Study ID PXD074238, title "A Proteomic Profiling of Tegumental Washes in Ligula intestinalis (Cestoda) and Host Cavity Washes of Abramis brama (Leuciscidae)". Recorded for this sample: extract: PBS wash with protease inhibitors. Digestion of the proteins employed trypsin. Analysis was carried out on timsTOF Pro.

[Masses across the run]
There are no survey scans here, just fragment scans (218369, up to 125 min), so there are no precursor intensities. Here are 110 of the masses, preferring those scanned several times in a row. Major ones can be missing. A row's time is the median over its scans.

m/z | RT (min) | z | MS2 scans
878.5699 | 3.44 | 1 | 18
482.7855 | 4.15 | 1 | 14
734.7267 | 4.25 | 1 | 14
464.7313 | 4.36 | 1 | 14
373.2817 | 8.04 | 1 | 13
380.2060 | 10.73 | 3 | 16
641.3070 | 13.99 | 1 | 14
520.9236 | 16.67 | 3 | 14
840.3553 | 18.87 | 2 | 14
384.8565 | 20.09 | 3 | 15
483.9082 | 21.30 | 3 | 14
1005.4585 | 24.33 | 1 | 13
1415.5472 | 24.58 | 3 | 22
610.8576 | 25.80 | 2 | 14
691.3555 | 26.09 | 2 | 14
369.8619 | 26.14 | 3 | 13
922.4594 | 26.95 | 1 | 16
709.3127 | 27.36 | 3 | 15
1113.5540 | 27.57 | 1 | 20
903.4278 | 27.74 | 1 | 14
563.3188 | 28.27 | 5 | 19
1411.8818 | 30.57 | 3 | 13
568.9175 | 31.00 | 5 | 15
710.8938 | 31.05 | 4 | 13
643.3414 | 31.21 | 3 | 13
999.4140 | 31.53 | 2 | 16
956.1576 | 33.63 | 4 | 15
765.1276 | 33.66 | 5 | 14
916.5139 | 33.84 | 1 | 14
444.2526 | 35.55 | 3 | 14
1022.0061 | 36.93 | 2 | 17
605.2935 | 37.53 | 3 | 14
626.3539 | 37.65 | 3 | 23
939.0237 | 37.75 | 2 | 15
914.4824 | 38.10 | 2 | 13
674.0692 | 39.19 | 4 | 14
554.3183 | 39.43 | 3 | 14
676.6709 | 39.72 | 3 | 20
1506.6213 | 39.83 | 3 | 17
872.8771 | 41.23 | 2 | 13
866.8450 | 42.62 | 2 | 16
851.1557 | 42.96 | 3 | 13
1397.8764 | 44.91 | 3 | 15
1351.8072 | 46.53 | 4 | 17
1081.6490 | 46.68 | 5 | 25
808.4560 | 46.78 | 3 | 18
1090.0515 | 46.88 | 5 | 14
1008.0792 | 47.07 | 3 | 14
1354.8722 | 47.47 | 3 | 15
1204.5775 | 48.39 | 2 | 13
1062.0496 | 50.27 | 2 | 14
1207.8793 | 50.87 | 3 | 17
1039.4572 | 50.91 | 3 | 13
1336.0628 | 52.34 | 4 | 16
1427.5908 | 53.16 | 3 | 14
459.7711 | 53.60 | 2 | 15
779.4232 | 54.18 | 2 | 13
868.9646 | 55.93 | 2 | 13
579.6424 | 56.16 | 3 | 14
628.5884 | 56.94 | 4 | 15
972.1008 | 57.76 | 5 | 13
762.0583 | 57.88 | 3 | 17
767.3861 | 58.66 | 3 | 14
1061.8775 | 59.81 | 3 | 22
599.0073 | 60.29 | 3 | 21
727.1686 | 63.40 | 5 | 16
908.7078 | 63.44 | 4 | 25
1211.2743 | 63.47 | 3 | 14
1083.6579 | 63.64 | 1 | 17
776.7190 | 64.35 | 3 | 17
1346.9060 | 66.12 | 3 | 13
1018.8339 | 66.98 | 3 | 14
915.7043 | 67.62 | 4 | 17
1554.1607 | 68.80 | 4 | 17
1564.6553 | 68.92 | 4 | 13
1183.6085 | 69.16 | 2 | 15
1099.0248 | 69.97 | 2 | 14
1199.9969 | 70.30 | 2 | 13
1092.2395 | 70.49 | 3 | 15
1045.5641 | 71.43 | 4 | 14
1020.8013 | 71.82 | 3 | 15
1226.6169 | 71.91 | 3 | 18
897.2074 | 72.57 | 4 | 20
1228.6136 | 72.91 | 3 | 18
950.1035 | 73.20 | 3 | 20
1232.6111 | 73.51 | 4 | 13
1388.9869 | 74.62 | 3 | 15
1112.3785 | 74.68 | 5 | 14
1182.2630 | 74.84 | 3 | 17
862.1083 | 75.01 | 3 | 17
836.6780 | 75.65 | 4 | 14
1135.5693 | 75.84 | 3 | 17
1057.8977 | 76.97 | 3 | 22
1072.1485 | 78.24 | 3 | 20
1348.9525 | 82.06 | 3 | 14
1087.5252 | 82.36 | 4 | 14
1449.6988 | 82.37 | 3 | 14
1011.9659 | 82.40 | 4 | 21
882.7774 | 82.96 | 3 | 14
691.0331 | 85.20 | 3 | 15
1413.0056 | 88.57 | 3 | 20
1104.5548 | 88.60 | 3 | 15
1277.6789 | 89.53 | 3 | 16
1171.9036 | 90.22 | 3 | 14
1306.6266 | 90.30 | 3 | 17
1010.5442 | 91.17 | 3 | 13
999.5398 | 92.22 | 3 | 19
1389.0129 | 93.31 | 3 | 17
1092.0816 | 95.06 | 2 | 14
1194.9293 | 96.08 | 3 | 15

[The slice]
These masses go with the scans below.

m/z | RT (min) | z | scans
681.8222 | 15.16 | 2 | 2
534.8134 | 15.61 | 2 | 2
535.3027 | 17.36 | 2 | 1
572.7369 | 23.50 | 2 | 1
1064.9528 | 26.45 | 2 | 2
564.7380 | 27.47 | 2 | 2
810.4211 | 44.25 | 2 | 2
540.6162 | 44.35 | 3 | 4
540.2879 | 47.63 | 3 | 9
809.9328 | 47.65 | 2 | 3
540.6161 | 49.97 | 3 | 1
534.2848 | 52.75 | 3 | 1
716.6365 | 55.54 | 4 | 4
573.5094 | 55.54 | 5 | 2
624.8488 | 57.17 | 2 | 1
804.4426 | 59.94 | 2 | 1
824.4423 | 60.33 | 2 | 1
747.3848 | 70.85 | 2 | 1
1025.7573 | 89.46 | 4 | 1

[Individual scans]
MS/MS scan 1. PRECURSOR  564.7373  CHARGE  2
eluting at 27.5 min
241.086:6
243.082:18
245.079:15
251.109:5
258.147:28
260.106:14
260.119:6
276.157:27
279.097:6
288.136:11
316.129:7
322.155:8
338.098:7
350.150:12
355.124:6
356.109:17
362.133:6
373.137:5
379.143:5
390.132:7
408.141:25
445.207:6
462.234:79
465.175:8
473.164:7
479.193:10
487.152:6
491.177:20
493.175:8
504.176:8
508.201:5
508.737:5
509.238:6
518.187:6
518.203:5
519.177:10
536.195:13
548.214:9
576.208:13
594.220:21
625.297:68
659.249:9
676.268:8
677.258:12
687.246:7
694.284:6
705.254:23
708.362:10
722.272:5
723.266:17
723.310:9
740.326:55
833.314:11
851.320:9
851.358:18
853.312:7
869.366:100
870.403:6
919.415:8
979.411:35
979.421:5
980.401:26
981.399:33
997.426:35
Rank 1: MQEDYWEK (99%)
Peaks accounted for:
243.082,b2-NH3
245.079,internal ED
258.147,y2-H2O
260.106,b2
276.157,y2
279.097,internal DY
288.136,internal WE-CO
316.129,internal WE
322.155,internal YW-CO
350.150,internal YW
355.124,internal QED-H2O
373.137,internal QED
390.132,internal EDY-H2O
408.141,internal EDY
445.207,y3-NH3
462.234,y3
465.175,internal DYW
479.193,internal YWE
487.152,b4-NH3
504.176,b4
536.195,internal QEDY
594.220,internal EDYW
625.297,y4
740.326,y5
851.358,y6-H2O
853.312,b6
869.366,y6
979.411,y7-H2O
980.401,y7-NH3
997.426,y7

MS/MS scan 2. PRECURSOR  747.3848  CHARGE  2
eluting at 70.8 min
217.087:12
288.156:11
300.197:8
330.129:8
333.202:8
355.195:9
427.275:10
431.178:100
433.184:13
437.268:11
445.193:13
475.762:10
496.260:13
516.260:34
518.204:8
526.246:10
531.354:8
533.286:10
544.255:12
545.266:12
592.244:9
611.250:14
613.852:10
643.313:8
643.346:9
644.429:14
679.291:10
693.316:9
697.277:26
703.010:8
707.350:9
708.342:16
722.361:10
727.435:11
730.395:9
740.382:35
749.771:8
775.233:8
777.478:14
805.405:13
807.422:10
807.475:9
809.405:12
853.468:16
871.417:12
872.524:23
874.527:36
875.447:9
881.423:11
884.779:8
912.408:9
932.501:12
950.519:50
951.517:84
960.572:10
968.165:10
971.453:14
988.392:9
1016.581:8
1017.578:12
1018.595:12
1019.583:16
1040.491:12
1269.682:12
Rank 1: TDVDIPLPFYWK (99%)
Peaks accounted for:
288.156,a3
330.129,internal DVD
431.178,b4
475.762,y7 2+
496.260,y3
526.246,b5-H2O
544.255,b5
643.313,y4
740.382,y5
853.468,y6
950.519,y7

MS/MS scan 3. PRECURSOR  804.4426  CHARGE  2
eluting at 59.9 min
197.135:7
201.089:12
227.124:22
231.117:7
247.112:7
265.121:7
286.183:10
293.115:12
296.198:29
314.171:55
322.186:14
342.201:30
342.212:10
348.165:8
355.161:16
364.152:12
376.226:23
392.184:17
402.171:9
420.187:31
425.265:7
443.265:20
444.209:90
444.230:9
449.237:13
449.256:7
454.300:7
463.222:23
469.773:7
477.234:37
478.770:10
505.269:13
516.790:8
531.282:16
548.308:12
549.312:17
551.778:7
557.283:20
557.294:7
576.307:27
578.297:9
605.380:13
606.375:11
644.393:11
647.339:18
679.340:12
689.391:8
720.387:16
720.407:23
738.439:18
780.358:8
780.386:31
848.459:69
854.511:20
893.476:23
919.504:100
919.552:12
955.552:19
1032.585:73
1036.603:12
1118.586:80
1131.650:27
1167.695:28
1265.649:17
Rank 1: LAEYVLAQDGIIFR (99%)
Peaks accounted for:
314.171,b3
322.186,y2
364.152,internal AEY
376.226,internal YVL
392.184,internal EYV
449.237,a4
463.222,internal AEYV
477.234,b4
505.269,internal EYVL
516.790,y9 2+
548.308,a5
576.307,b5
605.380,y5
689.391,b6
720.407,y6
848.459,y7
919.504,y8
1032.585,y9
1131.650,y10

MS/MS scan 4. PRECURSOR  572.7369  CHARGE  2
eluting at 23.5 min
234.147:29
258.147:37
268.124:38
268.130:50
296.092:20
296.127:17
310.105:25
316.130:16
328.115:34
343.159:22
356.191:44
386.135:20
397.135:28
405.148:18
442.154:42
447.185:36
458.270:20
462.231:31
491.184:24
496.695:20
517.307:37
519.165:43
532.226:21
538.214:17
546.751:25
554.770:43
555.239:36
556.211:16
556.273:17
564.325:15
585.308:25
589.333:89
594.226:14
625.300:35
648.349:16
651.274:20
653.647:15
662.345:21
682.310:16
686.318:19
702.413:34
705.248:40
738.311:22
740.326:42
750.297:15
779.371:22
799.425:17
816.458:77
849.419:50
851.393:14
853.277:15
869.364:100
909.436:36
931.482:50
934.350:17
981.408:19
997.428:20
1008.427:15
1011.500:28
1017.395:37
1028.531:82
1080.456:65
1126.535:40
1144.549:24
Relative to scan 1, the neutral mass is about 16.00 Da heavier. Recurring here: scan 1's y3, y4, y5, y6 and y7.
Rank 1: M(ox)QEDYWEK (90%)
Peaks accounted for:
258.147,y2-H2O
405.148,b3
462.231,y3
625.300,y4
740.326,y5
869.364,y6
997.428,y7

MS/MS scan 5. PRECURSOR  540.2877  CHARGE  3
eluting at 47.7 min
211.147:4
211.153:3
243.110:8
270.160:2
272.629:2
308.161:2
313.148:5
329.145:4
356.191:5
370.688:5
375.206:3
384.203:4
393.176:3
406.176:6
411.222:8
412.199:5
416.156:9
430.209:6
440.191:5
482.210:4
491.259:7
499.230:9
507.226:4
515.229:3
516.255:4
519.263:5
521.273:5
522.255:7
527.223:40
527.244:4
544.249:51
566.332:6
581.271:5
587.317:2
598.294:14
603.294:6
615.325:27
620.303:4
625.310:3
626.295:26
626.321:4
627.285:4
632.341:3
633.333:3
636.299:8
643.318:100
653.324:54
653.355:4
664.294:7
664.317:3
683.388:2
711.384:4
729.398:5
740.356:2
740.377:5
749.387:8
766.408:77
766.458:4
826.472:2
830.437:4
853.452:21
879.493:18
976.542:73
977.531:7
Rank 1: KWDNVPILNQYTK (99%)
Peaks accounted for:
243.110,internal NQ
272.629,b4 2+
329.145,internal DNV
356.191,internal LNQ
370.688,b6 2+
393.176,internal QYT
411.222,y3
412.199,b3-H2O
416.156,internal WDN
430.209,b3
516.255,a4
521.273,y4-H2O
522.255,y4-NH3
527.223,b4-NH3
544.249,b4
566.332,internal PILNQ
615.325,a5
625.310,b5-H2O
626.295,b5-NH3
636.299,y5-NH3
643.318,b5
653.324,y5
740.377,b6
749.387,y6-NH3
766.408,y6
853.452,b7
879.493,y7
976.542,y8

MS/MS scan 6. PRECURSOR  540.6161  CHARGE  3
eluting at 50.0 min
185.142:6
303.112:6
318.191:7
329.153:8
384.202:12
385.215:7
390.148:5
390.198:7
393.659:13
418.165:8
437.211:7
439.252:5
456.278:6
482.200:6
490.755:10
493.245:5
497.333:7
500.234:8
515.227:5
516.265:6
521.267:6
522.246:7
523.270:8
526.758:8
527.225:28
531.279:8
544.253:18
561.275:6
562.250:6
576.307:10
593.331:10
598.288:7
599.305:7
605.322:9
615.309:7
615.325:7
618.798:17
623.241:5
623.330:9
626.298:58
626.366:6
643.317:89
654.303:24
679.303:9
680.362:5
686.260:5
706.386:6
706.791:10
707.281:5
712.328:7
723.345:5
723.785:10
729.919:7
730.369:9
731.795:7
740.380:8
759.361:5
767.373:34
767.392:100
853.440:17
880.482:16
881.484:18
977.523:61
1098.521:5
Compared with scan 5, this peptide measures about 0.99 Da heavier. Recurring here: that scan's b4, b5, b6 and b7. Shifted by that mass: scan 5's y5 to 654.303, y6 to 767.392, y7 to 880.482, y8 to 977.523.
Rank 1: KWDNVPILN(deam)QYTK (90%) / KWDNVPILNQ(deam)YTK (10%)
The site of the modification is ambiguous.
Peaks accounted for (top candidate):
384.202,y6 2+
439.252,internal PILN(deam)
515.227,internal WDNV
521.267,y4-H2O
522.246,y4-NH3
527.225,b4-NH3
544.253,b4
605.322,b10 2+
615.325,a5
626.298,b5-NH3
643.317,b5
654.303,y5
723.345,b6-NH3
740.380,b6
767.392,y6
853.440,b7
880.482,y7
881.484,y7 M+1
977.523,y8

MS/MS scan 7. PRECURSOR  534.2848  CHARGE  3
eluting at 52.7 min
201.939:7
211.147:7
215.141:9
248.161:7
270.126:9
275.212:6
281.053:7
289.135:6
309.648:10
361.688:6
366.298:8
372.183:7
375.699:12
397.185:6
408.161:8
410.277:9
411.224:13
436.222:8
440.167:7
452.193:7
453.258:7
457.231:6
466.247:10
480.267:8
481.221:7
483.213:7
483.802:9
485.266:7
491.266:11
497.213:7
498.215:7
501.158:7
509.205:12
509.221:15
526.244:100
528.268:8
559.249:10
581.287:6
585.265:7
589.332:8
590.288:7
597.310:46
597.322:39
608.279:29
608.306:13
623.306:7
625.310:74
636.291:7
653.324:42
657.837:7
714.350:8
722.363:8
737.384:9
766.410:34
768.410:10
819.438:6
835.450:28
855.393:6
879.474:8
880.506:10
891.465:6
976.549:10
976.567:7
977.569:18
Against scan 5, this peptide measures about 18.01 Da lighter. Recurring here: that scan's y3, y5, y6 and y8. Moved by the same mass, divided by the ion's charge: scan 5's b4 to 526.244, b5 to 625.310, b6 to 722.363, b6 2+ to 361.688, b7 to 835.450.
Rank 1: KWD(-h2o)NVPILNQYTK (85%)
Peaks accounted for:
248.161,y2
361.688,b6 2+
411.224,y3
480.267,y8-NH3 2+
497.213,internal WD(-h2o)NV
509.221,b4-NH3
526.244,b4
608.279,b5-NH3
625.310,b5
653.324,y5
722.363,b6
766.410,y6
835.450,b7
976.549,y8

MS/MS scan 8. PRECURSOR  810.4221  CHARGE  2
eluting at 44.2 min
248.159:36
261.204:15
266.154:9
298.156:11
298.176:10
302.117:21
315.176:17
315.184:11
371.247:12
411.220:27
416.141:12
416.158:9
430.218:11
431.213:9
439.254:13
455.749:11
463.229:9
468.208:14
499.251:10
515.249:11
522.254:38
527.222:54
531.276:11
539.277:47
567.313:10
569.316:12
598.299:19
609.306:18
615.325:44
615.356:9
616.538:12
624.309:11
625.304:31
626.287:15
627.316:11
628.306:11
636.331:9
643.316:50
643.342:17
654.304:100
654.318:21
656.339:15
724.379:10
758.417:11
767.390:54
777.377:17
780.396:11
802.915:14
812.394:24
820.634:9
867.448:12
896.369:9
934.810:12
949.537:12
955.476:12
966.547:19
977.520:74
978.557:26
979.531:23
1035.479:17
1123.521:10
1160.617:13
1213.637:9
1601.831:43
Same neutral mass as scan 6, in a different charge state, but 6 min earlier. The peaks in common include that scan's b5, y5, y6 and y8.
Rank 1: KWDNVPILN(deam)QYTK (95%) / KWDNVPILNQ(deam)YTK (5%)
The site of the modification is ambiguous.
Peaks accounted for (top candidate):
248.159,y2
298.156,b2-NH3
315.184,b2
411.220,y3
416.158,internal WDN
439.254,internal PILN(deam)
522.254,y4-NH3
527.222,b4-NH3
539.277,y4
567.313,internal PILN(deam)Q
615.325,a5
625.304,b5-H2O
626.287,b5-NH3
643.316,b5
654.304,y5
767.390,y6
966.547,b8
977.520,y8

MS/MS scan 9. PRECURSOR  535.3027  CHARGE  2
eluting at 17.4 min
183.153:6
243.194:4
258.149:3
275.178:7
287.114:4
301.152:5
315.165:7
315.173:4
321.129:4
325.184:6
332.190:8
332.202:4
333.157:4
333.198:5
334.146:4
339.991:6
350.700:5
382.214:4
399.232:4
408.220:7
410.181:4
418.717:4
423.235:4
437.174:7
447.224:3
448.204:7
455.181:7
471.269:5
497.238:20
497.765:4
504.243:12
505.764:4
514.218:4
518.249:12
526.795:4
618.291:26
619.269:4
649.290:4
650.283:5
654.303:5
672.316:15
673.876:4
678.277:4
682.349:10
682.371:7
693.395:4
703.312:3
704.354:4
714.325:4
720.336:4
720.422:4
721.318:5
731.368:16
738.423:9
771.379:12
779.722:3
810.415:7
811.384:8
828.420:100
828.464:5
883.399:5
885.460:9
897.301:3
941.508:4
Rank 1: KLPINGN(deam)GKQ (99%)
Peaks accounted for:
258.149,y2-NH3
275.178,b5-NH3 2+
301.152,internal N(deam)GK
315.165,y3-NH3
332.190,y3
447.224,y4
497.238,internal PINGN(deam)
504.243,y5
526.795,precursor-NH3 2+
618.291,y6
731.368,y7
738.423,b7
811.384,y8-NH3
828.420,y8
941.508,y9

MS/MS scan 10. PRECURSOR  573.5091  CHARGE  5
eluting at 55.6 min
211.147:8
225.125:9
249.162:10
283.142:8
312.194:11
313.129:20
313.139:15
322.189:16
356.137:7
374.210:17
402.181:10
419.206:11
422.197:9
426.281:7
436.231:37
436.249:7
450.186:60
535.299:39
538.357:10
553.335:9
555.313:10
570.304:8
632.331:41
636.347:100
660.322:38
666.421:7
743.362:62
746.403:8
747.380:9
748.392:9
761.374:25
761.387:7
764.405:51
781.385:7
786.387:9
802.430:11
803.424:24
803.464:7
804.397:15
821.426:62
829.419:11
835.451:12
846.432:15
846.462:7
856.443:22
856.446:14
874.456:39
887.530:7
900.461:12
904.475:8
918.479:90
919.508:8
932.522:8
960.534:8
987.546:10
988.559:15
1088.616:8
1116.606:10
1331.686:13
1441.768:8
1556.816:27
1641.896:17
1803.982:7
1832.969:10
Rank 1: unassigned

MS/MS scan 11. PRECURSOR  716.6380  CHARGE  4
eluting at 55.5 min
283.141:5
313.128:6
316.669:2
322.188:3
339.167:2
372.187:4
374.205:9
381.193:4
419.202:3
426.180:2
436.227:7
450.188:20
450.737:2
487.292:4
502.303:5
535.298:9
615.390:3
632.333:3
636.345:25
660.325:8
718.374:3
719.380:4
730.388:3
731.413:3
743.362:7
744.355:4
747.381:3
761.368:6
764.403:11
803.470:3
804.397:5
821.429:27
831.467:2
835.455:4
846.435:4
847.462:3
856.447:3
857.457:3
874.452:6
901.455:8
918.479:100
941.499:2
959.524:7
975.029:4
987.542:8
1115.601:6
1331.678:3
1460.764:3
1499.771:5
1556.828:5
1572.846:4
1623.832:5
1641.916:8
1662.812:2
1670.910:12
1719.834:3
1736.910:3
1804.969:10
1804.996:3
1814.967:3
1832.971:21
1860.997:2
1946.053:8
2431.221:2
Rank 1: none found

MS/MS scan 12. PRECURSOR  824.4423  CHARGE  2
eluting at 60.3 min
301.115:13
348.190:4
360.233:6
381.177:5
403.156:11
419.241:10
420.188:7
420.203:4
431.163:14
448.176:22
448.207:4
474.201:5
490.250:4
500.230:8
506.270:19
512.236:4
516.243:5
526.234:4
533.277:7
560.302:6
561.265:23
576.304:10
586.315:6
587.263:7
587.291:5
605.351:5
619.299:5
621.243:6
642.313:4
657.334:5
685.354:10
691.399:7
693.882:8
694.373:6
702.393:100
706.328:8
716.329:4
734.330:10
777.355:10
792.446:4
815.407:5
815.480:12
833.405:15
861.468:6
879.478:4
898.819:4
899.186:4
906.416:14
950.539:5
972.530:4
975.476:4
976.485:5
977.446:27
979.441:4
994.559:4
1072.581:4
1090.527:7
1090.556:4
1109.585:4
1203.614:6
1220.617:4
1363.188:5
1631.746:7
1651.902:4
Rank 1: VLFTDQEIPVSPFR (99%)
Peaks accounted for:
360.233,b3
419.241,y3
506.270,y4
576.304,b5
702.393,y6
815.480,y7
833.405,b7
1072.581,y9

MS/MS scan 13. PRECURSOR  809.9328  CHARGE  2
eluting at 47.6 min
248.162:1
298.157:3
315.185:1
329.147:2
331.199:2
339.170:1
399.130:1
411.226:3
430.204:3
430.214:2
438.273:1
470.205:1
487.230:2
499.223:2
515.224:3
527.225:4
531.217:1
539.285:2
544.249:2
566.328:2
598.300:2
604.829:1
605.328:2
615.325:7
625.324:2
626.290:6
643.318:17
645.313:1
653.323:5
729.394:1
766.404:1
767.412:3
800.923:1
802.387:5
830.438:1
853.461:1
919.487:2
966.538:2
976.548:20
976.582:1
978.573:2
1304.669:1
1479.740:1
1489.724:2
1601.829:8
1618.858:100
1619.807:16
The same neutral mass as scan 5, at another charge and at about the same time. Shared peaks include that scan's b3, b4, b5, b7, y3, y5, y6 and y8.
Rank 1: KWDNVPILNQYTK (99%)
Peaks accounted for:
248.162,y2
298.157,b2-NH3
315.185,b2
329.147,internal DNV
411.226,y3
430.204,b3
438.273,internal PILN
515.224,internal WDNV
527.225,b4-NH3
539.285,y4
544.249,b4
566.328,internal PILNQ
604.829,b10 2+
605.328,b10 2+ M+1
615.325,a5
626.290,b5-NH3
643.318,b5
653.323,y5
729.394,internal PILNQY
766.404,y6
800.923,precursor-H2O 2+
853.461,b7
966.538,b8
976.548,y8
1304.669,y11
1618.858,precursor

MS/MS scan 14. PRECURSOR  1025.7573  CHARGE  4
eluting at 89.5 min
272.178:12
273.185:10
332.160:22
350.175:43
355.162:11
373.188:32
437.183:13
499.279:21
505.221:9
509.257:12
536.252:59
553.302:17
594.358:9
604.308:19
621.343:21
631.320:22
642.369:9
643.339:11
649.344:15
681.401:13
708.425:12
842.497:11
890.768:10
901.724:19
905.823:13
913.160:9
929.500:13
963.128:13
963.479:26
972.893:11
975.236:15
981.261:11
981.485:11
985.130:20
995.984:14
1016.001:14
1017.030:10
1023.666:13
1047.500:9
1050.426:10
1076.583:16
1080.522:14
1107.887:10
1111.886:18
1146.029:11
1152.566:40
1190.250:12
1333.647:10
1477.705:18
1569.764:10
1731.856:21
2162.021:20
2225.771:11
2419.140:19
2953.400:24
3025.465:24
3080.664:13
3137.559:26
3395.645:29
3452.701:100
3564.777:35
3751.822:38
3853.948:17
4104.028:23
Rank 1: YSVWIGGSILASLSTFQQMWISKQEYDESGPSIVHR (90%)
Peaks accounted for:
332.160,b3-H2O
350.175,b3
373.188,internal SVW
536.252,b4
621.343,a5
631.320,b5-H2O
649.344,b5
708.425,y6
963.479,b9
985.130,y25 3+
1016.001,y17 2+
1076.583,b10
1333.647,y22 2+
1731.856,y15
2162.021,y18
2953.400,y25
3137.559,y27
3564.777,y32

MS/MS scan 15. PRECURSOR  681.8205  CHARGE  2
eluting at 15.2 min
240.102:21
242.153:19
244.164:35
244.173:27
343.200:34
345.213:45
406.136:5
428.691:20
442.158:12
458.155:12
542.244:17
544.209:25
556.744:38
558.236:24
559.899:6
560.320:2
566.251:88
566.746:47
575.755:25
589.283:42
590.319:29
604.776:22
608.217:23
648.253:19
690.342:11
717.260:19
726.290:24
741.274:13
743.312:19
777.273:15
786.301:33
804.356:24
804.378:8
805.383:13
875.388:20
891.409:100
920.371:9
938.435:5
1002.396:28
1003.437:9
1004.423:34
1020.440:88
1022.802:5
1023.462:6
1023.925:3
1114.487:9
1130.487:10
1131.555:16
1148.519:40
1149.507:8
Rank 1: TLQESNTEDTPK (99%)
Peaks accounted for:
242.153,internal LQ
244.164,y2
343.200,b3
345.213,y3
542.244,b5-NH3
566.251,y10-NH3 2+
589.283,y5
690.342,y6
804.378,y7
891.409,y8
1003.437,y9-NH3
1020.440,y9
1130.487,y10-H2O
1148.519,y10

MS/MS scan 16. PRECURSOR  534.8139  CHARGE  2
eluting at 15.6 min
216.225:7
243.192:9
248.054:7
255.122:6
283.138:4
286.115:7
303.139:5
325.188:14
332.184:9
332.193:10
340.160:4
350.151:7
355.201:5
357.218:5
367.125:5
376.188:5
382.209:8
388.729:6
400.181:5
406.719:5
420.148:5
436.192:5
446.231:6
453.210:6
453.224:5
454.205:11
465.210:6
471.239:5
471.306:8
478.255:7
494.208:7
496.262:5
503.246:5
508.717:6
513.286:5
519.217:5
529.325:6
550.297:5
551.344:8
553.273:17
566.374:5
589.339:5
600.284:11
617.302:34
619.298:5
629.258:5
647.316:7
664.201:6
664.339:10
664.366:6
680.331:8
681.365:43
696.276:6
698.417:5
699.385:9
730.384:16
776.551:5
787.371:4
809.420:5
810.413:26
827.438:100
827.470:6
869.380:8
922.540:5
Compared with scan 9, this peptide measures about 0.98 Da lighter. The peaks in common include scan 9's y3. Moved by the same mass: scan 9's y6 to 617.302, y7 to 730.384, y8 to 827.438.
Rank 1: KLPINGNGKQ (99%)
Peaks accounted for:
286.115,internal NGN
325.188,internal PIN
332.193,y3
382.209,internal PING
388.729,b8-H2O 2+
446.231,y4
553.273,internal PINGNG
566.374,b5
600.284,y6-NH3
617.302,y6
730.384,y7
810.413,y8-NH3
827.438,y8
922.540,b9

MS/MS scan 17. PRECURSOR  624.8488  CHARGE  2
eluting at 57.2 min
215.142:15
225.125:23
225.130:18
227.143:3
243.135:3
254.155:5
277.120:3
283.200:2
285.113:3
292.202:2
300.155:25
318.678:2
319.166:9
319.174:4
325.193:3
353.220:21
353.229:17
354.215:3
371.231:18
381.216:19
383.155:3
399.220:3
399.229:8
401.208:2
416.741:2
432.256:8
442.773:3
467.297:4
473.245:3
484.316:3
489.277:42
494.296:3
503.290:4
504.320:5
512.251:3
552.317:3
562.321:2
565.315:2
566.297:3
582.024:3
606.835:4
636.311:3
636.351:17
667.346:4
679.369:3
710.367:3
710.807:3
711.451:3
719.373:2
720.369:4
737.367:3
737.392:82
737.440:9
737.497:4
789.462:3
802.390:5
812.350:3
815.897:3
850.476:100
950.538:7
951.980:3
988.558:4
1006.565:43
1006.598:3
Rank 1: ELGVLTFGIGSR (99%)
Peaks accounted for:
215.142,a2
225.125,b2-H2O
243.135,b2
300.155,b3
318.678,y6 2+
319.174,y3
371.231,a4
381.216,b4-H2O
399.220,b4
416.741,y8-H2O 2+
432.256,y4
489.277,y5
494.296,b5-H2O
636.351,y6
720.369,y7-NH3
737.392,y7
850.476,y8
988.558,y10-H2O
1006.565,y10

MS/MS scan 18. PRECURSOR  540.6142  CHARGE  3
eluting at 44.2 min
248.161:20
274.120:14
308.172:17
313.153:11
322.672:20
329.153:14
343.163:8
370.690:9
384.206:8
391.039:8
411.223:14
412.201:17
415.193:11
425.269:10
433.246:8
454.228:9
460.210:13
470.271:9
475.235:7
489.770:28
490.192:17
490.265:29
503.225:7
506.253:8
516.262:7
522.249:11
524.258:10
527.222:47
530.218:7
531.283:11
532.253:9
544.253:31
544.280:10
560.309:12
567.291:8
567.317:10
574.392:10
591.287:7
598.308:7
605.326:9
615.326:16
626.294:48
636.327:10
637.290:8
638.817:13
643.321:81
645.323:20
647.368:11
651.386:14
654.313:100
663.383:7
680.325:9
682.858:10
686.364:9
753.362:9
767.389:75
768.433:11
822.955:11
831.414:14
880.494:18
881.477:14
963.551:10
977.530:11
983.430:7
The same precursor as scan 6, but 6 min earlier. The peaks in common include scan 6's b4, b5, b10 2+, y5, y6, y6 2+, y7 and y8.
Rank 1: KWDNVPILN(deam)QYTK (60%) / KWDNVPILNQ(deam)YTK (40%)
The site of the modification is ambiguous.
Peaks accounted for (top candidate):
248.161,y2
313.153,b5-H2O 2+
370.690,b6 2+
384.206,y6 2+
411.223,y3
412.201,b3-H2O
516.262,a4
522.249,y4-NH3
527.222,b4-NH3
544.253,b4
567.317,internal PILN(deam)Q
605.326,b10 2+
615.326,a5
626.294,b5-NH3
637.290,y5-NH3
643.321,b5
654.313,y5
767.389,y6
880.494,y7
977.530,y8

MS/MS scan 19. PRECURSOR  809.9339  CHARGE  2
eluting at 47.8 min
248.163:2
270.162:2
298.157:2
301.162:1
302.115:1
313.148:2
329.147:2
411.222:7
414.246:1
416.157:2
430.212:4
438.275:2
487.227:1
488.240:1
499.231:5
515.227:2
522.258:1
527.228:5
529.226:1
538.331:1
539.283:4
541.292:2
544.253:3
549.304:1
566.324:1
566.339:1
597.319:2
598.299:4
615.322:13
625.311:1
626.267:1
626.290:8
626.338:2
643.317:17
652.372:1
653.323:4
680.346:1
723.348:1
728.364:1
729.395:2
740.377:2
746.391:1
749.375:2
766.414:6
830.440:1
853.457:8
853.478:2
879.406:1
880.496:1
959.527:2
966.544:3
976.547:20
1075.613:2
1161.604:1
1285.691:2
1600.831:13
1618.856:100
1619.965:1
The same precursor as scan 13 and at about the same time. The peaks in common include that scan's b7, b8, y2, y3, y4, y5, y6 and y8.
Rank 1: KWDNVPILNQYTK (99%)
Peaks accounted for:
248.163,y2
298.157,b2-NH3
329.147,internal DNV
411.222,y3
416.157,internal WDN
430.212,b3
515.227,internal WDNV
522.258,y4-NH3
527.228,b4-NH3
539.283,y4
544.253,b4
615.322,a5
625.311,b5-H2O
626.290,b5-NH3
643.317,b5
653.323,y5
723.348,b6-NH3
728.364,b12-NH3 2+
729.395,internal PILNQY
740.377,b6
749.375,y6-NH3
766.414,y6
853.457,b7
959.527,y8-NH3
966.544,b8
976.547,y8
1075.613,y9
1618.856,precursor

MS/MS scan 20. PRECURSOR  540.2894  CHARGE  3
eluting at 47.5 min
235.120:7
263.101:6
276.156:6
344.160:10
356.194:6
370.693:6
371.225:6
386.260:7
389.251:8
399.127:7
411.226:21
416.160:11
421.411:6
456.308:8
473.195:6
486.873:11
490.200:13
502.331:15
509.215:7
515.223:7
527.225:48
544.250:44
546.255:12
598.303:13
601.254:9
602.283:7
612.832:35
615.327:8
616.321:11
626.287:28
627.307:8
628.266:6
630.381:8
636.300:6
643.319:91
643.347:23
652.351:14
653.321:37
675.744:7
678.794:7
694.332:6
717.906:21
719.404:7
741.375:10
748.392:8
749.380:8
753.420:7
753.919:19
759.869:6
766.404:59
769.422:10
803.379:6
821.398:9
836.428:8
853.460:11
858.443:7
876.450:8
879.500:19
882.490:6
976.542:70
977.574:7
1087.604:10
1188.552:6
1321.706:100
Same neutral mass as scan 13, at another charge and at about the same time. Recurring here: scan 13's b4, b5, b7, y3, y5, y6 and y8.
Rank 1: KWDNVPILNQYTK (99%)
Peaks accounted for:
356.194,internal LNQ
370.693,b6 2+
411.226,y3
515.223,internal WDNV
527.225,b4-NH3
544.250,b4
615.327,a5
626.287,b5-NH3
636.300,y5-NH3
643.319,b5
653.321,y5
748.392,y6-H2O
749.380,y6-NH3
766.404,y6
836.428,b7-NH3
853.460,b7
879.500,y7
976.542,y8

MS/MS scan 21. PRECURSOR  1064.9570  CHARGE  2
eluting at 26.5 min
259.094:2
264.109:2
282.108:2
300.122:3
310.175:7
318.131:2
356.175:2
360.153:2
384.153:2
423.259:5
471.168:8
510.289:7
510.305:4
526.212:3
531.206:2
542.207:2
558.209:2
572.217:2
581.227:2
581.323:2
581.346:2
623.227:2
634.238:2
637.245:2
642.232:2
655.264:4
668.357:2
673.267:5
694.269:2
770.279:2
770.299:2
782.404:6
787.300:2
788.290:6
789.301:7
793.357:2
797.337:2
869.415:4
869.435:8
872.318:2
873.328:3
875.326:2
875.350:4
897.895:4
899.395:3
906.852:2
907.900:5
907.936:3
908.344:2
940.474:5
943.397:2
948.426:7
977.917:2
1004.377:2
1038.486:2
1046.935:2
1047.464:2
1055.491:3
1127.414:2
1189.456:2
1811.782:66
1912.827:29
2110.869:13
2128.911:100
Rank 1: ESTPEEDSKADASNSASLYK (90%)
Peaks accounted for:
300.122,b3-H2O
310.175,y2
318.131,b3
360.153,internal ASNS
423.259,y3
471.168,internal PEED
510.289,y4
526.212,b5-H2O
581.323,y5
655.264,b6-H2O
668.357,y6
673.267,b6
770.279,b7-H2O
782.404,y7
788.290,b7
793.357,y15 2+
869.435,y8
875.326,b8
897.895,y17-NH3 2+
940.474,y9
948.426,y18-NH3 2+
1038.486,y10-NH3
1055.491,y10

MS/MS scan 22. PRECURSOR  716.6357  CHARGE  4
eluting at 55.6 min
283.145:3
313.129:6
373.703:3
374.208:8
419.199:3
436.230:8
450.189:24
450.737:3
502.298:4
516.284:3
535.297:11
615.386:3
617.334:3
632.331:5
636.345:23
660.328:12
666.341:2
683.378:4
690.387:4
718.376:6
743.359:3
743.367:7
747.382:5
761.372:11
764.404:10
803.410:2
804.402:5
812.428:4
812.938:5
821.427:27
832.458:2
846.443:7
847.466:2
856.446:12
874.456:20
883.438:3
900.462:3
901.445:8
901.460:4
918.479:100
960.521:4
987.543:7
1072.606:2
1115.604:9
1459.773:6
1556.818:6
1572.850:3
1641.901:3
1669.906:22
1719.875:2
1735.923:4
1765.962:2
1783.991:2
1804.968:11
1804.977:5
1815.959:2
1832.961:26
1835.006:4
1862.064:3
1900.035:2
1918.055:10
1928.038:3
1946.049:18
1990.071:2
Rank 1: unknown

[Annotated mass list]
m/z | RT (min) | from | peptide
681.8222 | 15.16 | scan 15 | TLQESNTEDTPK
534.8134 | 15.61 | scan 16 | KLPINGNGKQ
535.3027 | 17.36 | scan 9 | KLPINGN(deam)GKQ
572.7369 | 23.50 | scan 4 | M(ox)QEDYWEK
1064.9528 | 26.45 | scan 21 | ESTPEEDSKADASNSASLYK
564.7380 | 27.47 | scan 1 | MQEDYWEK
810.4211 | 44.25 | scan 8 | KWDNVPILN(deam)QYTK (site uncertain)
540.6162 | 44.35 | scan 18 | KWDNVPILN(deam)QYTK (site uncertain)
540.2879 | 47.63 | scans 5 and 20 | KWDNVPILNQYTK
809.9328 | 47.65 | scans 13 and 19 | KWDNVPILNQYTK
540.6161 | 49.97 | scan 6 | KWDNVPILN(deam)QYTK (site uncertain)
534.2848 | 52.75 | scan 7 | KWD(-h2o)NVPILNQYTK
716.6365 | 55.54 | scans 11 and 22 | no label
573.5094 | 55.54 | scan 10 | no label
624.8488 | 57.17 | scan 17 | ELGVLTFGIGSR
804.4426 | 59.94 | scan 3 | LAEYVLAQDGIIFR
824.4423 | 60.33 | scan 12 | VLFTDQEIPVSPFR
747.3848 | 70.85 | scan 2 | TDVDIPLPFYWK
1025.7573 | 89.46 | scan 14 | YSVWIGGSILASLSTFQQMWISKQEYDESGPSIVHR